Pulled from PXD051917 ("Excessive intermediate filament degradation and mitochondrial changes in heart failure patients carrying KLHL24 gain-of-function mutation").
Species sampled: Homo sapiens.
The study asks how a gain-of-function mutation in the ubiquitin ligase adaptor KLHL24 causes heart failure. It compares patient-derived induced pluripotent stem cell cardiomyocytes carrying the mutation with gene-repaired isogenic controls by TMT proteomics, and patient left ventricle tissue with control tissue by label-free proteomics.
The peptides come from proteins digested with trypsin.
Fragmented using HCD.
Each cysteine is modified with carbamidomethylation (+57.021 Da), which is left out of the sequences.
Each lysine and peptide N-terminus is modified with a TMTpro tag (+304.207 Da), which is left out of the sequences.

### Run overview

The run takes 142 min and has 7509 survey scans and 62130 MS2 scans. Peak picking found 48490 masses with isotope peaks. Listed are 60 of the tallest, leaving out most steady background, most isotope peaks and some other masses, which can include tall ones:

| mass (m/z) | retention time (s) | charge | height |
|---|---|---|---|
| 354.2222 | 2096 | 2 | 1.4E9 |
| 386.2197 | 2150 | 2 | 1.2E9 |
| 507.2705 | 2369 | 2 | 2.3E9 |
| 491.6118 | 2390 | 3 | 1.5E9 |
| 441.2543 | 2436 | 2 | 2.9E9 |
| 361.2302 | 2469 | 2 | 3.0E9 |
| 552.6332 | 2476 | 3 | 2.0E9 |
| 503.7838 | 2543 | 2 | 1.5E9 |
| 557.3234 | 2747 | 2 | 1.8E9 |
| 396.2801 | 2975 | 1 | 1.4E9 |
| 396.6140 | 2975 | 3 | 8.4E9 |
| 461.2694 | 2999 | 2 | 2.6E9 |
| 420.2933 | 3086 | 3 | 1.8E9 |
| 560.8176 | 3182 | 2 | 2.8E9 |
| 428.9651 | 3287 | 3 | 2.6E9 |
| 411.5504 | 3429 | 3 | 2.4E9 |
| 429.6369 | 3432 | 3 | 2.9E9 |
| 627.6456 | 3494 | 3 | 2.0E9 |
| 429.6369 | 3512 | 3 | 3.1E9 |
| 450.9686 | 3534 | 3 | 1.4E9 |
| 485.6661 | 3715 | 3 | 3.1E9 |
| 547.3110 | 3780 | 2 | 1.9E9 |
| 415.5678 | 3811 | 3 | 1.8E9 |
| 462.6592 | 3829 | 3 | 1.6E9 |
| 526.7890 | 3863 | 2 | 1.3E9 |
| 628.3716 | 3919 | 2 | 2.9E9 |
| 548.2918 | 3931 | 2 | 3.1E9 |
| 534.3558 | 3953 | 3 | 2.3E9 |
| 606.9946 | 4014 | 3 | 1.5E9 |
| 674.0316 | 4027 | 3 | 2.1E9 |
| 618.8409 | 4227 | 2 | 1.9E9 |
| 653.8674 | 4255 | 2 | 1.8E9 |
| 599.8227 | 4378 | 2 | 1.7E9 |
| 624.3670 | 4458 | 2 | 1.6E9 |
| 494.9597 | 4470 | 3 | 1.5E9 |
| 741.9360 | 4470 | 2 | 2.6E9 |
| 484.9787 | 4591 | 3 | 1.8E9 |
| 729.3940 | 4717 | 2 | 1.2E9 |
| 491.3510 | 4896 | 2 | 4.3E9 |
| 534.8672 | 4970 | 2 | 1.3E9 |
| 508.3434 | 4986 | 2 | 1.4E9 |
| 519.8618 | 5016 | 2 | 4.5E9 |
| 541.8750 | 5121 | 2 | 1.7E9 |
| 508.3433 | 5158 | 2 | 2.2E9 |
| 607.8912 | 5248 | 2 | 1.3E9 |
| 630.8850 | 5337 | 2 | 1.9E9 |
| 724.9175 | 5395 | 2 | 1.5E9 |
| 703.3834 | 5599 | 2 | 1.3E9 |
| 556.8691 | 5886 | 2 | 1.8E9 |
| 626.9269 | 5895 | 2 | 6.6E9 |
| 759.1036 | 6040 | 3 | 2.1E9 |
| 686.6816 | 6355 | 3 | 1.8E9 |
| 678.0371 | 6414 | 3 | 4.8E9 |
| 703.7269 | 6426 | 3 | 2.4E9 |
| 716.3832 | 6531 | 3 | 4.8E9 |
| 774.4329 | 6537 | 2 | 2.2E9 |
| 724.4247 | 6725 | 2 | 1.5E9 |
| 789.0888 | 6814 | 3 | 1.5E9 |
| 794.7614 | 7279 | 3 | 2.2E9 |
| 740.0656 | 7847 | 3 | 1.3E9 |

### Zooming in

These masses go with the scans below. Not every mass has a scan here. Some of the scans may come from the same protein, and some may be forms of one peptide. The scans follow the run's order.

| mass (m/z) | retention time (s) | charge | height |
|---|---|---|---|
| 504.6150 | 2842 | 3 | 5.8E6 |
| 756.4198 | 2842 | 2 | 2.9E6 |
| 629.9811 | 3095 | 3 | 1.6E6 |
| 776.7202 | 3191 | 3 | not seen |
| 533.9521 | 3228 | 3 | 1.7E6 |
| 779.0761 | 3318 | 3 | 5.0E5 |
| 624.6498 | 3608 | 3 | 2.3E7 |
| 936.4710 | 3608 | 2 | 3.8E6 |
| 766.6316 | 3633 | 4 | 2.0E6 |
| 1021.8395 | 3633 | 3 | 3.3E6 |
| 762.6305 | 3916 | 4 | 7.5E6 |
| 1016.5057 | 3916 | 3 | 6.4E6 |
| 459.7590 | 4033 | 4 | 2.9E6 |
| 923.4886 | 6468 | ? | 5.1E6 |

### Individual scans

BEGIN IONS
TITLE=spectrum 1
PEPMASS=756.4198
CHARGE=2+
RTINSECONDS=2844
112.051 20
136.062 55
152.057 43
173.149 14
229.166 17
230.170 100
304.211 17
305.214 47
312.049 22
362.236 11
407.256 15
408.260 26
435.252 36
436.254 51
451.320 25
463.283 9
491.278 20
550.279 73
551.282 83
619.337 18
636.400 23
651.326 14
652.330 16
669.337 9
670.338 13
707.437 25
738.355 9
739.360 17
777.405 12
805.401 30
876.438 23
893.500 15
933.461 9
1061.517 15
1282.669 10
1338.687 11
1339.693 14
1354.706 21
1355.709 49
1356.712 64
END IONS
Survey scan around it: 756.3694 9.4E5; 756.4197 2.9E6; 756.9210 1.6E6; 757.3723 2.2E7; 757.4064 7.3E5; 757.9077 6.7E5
Match: GEQGEAGQK (0.99)
Source protein: Collagen alpha-1(II) chain (COL2A1, P02458)
Annotated peaks: 305.214 is whole tag, 362.236 is b1, 451.320 is y1, 463.283 is a2, 491.278 is b2, 619.337 is b3, 636.400 is y3, 707.437 is y4, 777.405 is a5, 805.401 is b5, 876.438 is b6, 893.500 is y6, 933.461 is b7, 1061.517 is b8

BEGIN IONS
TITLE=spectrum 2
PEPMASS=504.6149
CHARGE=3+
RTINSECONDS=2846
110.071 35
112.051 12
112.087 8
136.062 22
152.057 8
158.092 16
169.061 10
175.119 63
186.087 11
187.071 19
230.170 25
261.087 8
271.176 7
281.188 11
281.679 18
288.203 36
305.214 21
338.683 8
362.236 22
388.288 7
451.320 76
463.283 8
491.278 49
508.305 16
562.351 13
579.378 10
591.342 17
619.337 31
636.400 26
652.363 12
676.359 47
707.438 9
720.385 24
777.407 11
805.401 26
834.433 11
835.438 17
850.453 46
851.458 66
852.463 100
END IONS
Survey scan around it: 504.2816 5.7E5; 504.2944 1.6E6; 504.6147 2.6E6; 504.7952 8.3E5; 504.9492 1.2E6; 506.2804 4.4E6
The same neutral mass as scan 1, at another charge and at about the same time. The peaks in common include scan 1's b1, b2, b3, b5, y1, y3 and y4.
Match: GEQGEAGQK (0.99)
Source protein: Collagen alpha-1(II) chain (COL2A1, P02458)
Annotated peaks: 281.679 is y2-NH3²⁺, 305.214 is whole tag, 362.236 is b1, 451.320 is y1, 463.283 is a2, 491.278 is b2, 562.351 is y2-NH3, 579.378 is y2, 591.342 is a3, 619.337 is b3, 636.400 is y3, 676.359 is b4, 707.438 is y4, 777.407 is a5, 805.401 is b5

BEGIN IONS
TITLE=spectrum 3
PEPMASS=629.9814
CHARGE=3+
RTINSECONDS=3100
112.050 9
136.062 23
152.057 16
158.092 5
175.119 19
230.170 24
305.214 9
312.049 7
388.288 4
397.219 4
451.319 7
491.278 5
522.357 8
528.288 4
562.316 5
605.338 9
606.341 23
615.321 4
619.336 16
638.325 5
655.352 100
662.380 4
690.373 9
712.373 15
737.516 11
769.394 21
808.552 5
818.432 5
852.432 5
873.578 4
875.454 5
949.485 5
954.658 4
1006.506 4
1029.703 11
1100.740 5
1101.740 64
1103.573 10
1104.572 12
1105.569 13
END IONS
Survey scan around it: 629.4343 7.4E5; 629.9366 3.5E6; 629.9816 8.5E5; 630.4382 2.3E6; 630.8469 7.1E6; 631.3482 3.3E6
Match: GEAGAQGPM[+15.9949]GPSGPAGAR (0.99)
Source protein: Collagen alpha-1(II) chain (COL2A1, P02458)
Annotated peaks: 158.092 is y1-NH3, 175.119 is y1, 305.214 is whole tag, 491.278 is b2, 528.288 is y6, 562.316 is b3, 615.321 is y7, 619.336 is b4, 662.380 is a5, 690.373 is b5, 712.373 is y8, 769.394 is y9, 818.432 is b6, 852.432 is y10-CH4SO, 875.454 is b7, 949.485 is y11-CH4SO, 1006.506 is y12-CH4SO

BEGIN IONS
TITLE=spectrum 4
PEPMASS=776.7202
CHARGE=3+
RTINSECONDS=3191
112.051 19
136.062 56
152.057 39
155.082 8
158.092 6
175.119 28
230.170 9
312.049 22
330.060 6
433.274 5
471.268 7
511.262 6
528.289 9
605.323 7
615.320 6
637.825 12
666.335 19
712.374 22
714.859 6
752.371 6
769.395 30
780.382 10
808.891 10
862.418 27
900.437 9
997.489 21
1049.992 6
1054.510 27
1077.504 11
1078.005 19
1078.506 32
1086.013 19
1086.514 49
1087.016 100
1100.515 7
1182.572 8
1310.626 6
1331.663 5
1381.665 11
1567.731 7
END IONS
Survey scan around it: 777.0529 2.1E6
Compared with scan 3, the neutral mass is about 440.22 Da heavier. The peaks in common include scan 3's y1, y6, y7, y8 and y9.
Match: QGDRGEAGAQGPMGPSGPAGAR (0.99)
Source protein: Collagen alpha-1(II) chain (COL2A1, P02458)
Annotated peaks: 155.082 is int GP, 158.092 is y1-NH3, 175.119 is y1, 433.274 is b1, 471.268 is y5, 511.262 is y6-NH3, 528.289 is y6, 605.323 is b3, 615.320 is y7, 637.825 is b10²⁺, 666.335 is b11²⁺, 712.374 is y8, 714.859 is b12²⁺, 752.371 is y9-NH3, 769.395 is y9, 780.382 is b13²⁺, 808.891 is b14²⁺, 862.418 is y19²⁺, 900.437 is y10, 997.489 is y11, 1054.510 is y12, 1182.572 is y13, 1310.626 is y15, 1331.663 is b11, 1381.665 is y16, 1567.731 is y18

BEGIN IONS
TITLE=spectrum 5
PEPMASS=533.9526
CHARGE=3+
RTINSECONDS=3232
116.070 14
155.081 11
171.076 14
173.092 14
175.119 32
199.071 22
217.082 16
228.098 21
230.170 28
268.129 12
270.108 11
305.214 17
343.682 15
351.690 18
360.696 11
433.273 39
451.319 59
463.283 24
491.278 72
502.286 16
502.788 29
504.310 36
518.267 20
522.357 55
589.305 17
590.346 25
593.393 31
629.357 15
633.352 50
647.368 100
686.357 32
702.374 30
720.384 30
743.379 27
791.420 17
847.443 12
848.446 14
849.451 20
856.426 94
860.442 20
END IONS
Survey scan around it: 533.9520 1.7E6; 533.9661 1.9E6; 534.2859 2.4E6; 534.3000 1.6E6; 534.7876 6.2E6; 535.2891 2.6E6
Match: GEVGPP[+15.9949]GPAGSAGAR (0.90)
Source protein: Collagen alpha-1(II) chain (COL2A1, P02458)
Annotated peaks: 155.081 is int GP, 171.076 is int P[+15.9949]G, 175.119 is y1, 268.129 is int GPP[+15.9949], 305.214 is whole tag, 343.682 is y8²⁺, 463.283 is a2, 491.278 is b2, 518.267 is y6, 589.305 is y7, 590.346 is b3, 629.357 is b4-H2O, 647.368 is b4, 686.357 is y8, 743.379 is y9, 856.426 is y10

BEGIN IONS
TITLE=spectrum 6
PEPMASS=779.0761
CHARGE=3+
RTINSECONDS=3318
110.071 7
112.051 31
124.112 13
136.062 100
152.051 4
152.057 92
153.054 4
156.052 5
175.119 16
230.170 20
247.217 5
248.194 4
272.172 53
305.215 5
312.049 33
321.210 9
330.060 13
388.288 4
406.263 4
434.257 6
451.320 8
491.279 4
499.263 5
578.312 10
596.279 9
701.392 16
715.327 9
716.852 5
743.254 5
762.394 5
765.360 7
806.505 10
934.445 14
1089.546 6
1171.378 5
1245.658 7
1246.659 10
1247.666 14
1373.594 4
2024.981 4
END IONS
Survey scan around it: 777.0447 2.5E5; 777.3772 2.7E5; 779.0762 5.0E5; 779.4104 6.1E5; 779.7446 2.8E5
Match: EGSP[+15.9949]GADGPP[+15.9949]GRDGAAGVK (0.35)
Source protein: Collagen alpha-1(II) chain (COL2A1, P02458), if the peptide is right
Annotated peaks: 305.215 is whole tag, 406.263 is a1, 434.257 is b1, 451.320 is y1, 491.279 is b2, 578.312 is b3, 701.392 is y12²⁺, 765.360 is b13²⁺, 806.505 is y6, 934.445 is b7

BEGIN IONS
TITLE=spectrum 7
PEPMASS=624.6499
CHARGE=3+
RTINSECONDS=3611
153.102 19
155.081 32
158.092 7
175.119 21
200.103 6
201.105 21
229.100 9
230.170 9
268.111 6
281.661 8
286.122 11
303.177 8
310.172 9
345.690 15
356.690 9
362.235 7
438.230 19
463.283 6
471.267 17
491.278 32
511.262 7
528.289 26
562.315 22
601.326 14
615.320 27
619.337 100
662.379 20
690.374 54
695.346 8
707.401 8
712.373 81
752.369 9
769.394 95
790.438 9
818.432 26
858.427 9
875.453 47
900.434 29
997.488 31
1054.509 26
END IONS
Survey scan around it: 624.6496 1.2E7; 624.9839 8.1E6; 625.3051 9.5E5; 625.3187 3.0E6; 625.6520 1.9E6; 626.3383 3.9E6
Compared with scan 3, the neutral mass is about 15.99 Da lighter. Shared peaks include scan 3's b5, b6, b7, y1, y6, y7, y8 and y9.
Match: GEAGAQGPMGPSGPAGAR (0.99)
Source protein: Collagen alpha-1(II) chain (COL2A1, P02458)
Annotated peaks: 155.081 is int GP, 158.092 is y1-NH3, 175.119 is y1, 200.103 is int AQ, 201.105 is int PM-CO, 229.100 is int PM, 286.122 is int GPM, 303.177 is y3, 356.690 is y8²⁺, 362.235 is b1, 463.283 is a2, 471.267 is y5, 491.278 is b2, 511.262 is y6-NH3, 528.289 is y6, 562.315 is b3, 601.326 is b4-H2O, 615.320 is y7, 619.337 is b4, 662.379 is a5, 690.374 is b5, 695.346 is y8-NH3, 712.373 is y8, 752.369 is y9-NH3, 769.394 is y9, 790.438 is a6, 818.432 is b6, 858.427 is b7-NH3, 875.453 is b7, 900.434 is y10, 997.488 is y11, 1054.509 is y12

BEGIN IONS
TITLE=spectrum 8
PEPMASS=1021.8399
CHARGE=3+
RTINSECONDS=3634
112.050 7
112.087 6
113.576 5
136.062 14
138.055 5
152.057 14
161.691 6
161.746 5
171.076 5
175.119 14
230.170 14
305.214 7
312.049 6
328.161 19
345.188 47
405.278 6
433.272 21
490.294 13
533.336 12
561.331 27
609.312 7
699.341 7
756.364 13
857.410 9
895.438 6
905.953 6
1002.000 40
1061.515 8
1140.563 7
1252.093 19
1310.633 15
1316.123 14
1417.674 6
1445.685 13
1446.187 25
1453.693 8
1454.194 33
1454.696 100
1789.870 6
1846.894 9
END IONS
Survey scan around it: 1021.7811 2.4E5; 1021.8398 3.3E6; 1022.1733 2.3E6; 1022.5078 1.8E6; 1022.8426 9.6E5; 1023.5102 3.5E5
Match: QGAP[+15.9949]GASGDRGPP[+15.9949]GP[+15.9949]VGP[+15.9949]P[+15.9949]GLTGPAGEP[+15.9949]GR (0.20); alternatively QGAP[+15.9949]GASGDRGP[+15.9949]P[+15.9949]GPVGP[+15.9949]P[+15.9949]GLTGPAGEP[+15.9949]GR (0.20)
The peaks do not settle the modification site.
Source protein: Collagen alpha-1(II) chain (COL2A1, P02458), if the peptide is right
Annotated peaks, assuming the first: 112.087 is immonium R-NH3, 171.076 is int P[+15.9949]G, 175.119 is y1, 305.214 is whole tag, 328.161 is y3-NH3, 345.188 is y3, 405.278 is a1, 433.272 is b1, 490.294 is b2, 533.336 is a3, 561.331 is b3, 609.312 is b10²⁺, 699.341 is y7, 756.364 is y8, 857.410 is y9, 895.438 is y19²⁺, 905.953 is b17²⁺, 1002.000 is y21²⁺, 1061.515 is b9, 1140.563 is y12, 1252.093 is y27²⁺, 1310.633 is y14, 1316.123 is y29²⁺, 1789.870 is y19, 1846.894 is y20

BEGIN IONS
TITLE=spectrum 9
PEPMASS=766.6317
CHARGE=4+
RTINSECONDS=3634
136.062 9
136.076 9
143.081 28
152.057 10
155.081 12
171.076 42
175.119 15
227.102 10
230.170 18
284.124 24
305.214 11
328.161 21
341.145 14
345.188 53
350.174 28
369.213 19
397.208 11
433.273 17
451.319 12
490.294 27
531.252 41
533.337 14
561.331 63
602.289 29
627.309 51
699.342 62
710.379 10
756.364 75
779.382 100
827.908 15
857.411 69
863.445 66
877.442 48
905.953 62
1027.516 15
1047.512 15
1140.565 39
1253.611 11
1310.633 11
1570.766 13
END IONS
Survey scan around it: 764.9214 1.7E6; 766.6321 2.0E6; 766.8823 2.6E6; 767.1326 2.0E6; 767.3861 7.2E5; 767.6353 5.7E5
Match: QGAP[+15.9949]GASGDRGP[+15.9949]P[+15.9949]GPVGP[+15.9949]P[+15.9949]GLTGPAGEP[+15.9949]GR (0.60)
Source protein: Collagen alpha-1(II) chain (COL2A1, P02458), if the peptide is right
Annotated peaks: 143.081 is int P[+15.9949]G-CO, 155.081 is int GP, 171.076 is int P[+15.9949]G, 175.119 is y1, 227.102 is int P[+15.9949]P[+15.9949], 284.124 is int GP[+15.9949]P[+15.9949], 305.214 is whole tag, 328.161 is y3-NH3, 341.145 is int GP[+15.9949]P[+15.9949]G, 345.188 is y3, 350.174 is y7²⁺, 369.213 is int LTGP, 397.208 is int P[+15.9949]P[+15.9949]GL, 433.273 is b1, 490.294 is b2, 531.252 is y5, 533.337 is a3, 561.331 is b3, 602.289 is y6, 627.309 is y13²⁺, 699.342 is y7, 756.364 is y8, 779.382 is b14²⁺, 827.908 is b15²⁺, 857.411 is y9, 877.442 is b16²⁺, 905.953 is b17²⁺, 1027.516 is y11, 1047.512 is b20²⁺, 1140.565 is y12, 1253.611 is y13, 1310.633 is y14

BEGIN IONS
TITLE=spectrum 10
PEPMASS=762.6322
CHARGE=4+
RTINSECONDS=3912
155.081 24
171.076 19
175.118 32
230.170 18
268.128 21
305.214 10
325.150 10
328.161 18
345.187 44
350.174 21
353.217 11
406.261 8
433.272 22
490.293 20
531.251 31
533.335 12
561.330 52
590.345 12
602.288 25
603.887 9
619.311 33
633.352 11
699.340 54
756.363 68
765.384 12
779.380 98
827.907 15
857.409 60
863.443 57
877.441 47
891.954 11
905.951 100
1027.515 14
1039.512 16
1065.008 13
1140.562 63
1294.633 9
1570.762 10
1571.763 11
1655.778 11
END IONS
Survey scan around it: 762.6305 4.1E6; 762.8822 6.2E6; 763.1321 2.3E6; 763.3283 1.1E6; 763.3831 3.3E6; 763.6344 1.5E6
Match: QGAP[+15.9949]GASGDRGP[+15.9949]P[+15.9949]GPVGPP[+15.9949]GLTGPAGEP[+15.9949]GR (0.65)
Source protein: Collagen alpha-1(II) chain (COL2A1, P02458), if the peptide is right
Annotated peaks: 155.081 is int GP, 171.076 is int P[+15.9949]G, 175.118 is y1, 268.128 is int P[+15.9949]GP, 305.214 is whole tag, 325.150 is int GPP[+15.9949]G, 328.161 is y3-NH3, 345.187 is y3, 350.174 is y7²⁺, 433.272 is b1, 490.293 is b2, 531.251 is y5, 533.335 is a3, 561.330 is b3, 602.288 is y6, 619.311 is y13²⁺, 699.340 is y7, 756.363 is y8, 765.384 is y17-H2O²⁺, 779.380 is b14²⁺, 827.907 is b15²⁺, 857.409 is y9, 877.441 is b16²⁺, 905.951 is b17²⁺, 1027.515 is y11, 1039.512 is b20²⁺, 1140.562 is y12, 1294.633 is y14

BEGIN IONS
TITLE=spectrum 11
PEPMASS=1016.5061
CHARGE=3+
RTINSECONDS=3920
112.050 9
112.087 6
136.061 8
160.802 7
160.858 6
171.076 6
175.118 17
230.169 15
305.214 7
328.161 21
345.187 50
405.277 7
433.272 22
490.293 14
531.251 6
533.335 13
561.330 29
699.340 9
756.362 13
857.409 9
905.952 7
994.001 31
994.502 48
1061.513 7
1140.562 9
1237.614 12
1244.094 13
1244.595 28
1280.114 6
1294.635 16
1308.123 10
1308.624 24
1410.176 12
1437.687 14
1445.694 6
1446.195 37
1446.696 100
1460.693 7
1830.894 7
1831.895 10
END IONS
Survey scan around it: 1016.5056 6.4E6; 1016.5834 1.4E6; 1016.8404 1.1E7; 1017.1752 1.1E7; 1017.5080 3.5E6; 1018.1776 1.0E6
Match: QGAP[+15.9949]GASGDRGPP[+15.9949]GP[+15.9949]VGPP[+15.9949]GLTGPAGEP[+15.9949]GR (0.20); alternatively QGAP[+15.9949]GASGDRGP[+15.9949]P[+15.9949]GPVGPP[+15.9949]GLTGPAGEP[+15.9949]GR (0.20)
The peaks do not settle the modification site.
Source protein: Collagen alpha-1(II) chain (COL2A1, P02458), if the peptide is right
Annotated peaks, assuming the first: 112.087 is immonium R-NH3, 171.076 is int P[+15.9949]G, 175.118 is y1, 305.214 is whole tag, 328.161 is y3-NH3, 345.187 is y3, 405.277 is a1, 433.272 is b1, 490.293 is b2, 531.251 is y5, 533.335 is a3, 561.330 is b3, 699.340 is y7, 756.362 is y8, 857.409 is y9, 905.952 is b17²⁺, 994.001 is y21²⁺, 994.502 is y21²⁺ M+1, 1061.513 is b9, 1140.562 is y12, 1237.614 is y13, 1244.094 is y27²⁺, 1244.595 is y27²⁺ M+1, 1294.635 is y14, 1308.123 is y29²⁺, 1308.624 is y29²⁺ M+1, 1830.894 is y20, 1831.895 is y20 M+1

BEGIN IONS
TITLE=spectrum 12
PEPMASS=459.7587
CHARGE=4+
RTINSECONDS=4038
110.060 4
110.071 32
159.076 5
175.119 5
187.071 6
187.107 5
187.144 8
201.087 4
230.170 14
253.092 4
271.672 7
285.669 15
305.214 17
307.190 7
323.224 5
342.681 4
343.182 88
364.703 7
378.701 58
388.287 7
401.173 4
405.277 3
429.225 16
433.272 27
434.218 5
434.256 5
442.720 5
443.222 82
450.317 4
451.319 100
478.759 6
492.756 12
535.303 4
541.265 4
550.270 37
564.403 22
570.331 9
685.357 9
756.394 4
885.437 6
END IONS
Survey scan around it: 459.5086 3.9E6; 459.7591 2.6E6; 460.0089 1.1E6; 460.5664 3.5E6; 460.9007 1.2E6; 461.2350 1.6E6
Match: QHDAEVDATLK via the M+1 peak (0.99)
Source protein: Collagen alpha-1(II) chain (COL2A1, P02458)
Annotated peaks: 110.071 is immonium H, 159.076 is int DA-CO, 187.071 is int DA, 201.087 is int AE, 253.092 is int HD, 285.669 is b2²⁺, 305.214 is whole tag, 343.182 is b3²⁺, 378.701 is b4²⁺, 405.277 is a1, 433.272 is b1, 434.218 is b5-H2O²⁺, 443.222 is b5²⁺, 451.319 is y1, 492.756 is b6²⁺, 541.265 is b7-H2O²⁺, 550.270 is b7²⁺, 564.403 is y2, 570.331 is b2, 685.357 is b3, 756.394 is b4, 885.437 is b5

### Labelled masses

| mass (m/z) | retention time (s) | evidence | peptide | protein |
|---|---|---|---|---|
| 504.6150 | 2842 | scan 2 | GEQGEAGQK | COL2A1 |
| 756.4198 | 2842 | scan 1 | GEQGEAGQK | COL2A1 |
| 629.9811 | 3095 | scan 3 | GEAGAQGPM[+15.9949]GPSGPAGAR | COL2A1 |
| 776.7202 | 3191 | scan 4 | QGDRGEAGAQGPMGPSGPAGAR | COL2A1 |
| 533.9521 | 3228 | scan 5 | GEVGPP[+15.9949]GPAGSAGAR | COL2A1 |
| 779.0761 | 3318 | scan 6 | EGSP[+15.9949]GADGPP[+15.9949]GRDGAAGVK (only a guess) | COL2A1, if the peptide is right |
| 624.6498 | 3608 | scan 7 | GEAGAQGPMGPSGPAGAR | COL2A1 |
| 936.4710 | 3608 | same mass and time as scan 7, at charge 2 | GEAGAQGPMGPSGPAGAR | COL2A1 |
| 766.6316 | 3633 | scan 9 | QGAP[+15.9949]GASGDRGP[+15.9949]P[+15.9949]GPVGP[+15.9949]P[+15.9949]GLTGPAGEP[+15.9949]GR (uncertain) | COL2A1, if the peptide is right |
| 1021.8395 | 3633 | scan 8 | QGAP[+15.9949]GASGDRGPP[+15.9949]GP[+15.9949]VGP[+15.9949]P[+15.9949]GLTGPAGEP[+15.9949]GR (only a guess) | COL2A1, if the peptide is right |
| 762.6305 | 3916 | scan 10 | QGAP[+15.9949]GASGDRGP[+15.9949]P[+15.9949]GPVGPP[+15.9949]GLTGPAGEP[+15.9949]GR (uncertain) | COL2A1, if the peptide is right |
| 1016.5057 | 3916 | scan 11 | QGAP[+15.9949]GASGDRGPP[+15.9949]GP[+15.9949]VGPP[+15.9949]GLTGPAGEP[+15.9949]GR (only a guess) | COL2A1, if the peptide is right |
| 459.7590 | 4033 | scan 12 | QHDAEVDATLK via the M+1 peak | COL2A1 |
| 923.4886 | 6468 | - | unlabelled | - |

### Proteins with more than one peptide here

- Scans 1, 2, 3, 4, 5, 7 and 12: 5 peptides of Collagen alpha-1(II) chain (COL2A1, P02458). These scans cover residues 804-818, 849-857, 1085-1106 and 1250-1260 of its 1487 residues. Scans 6, 8, 9, 10 and 11 may belong here too.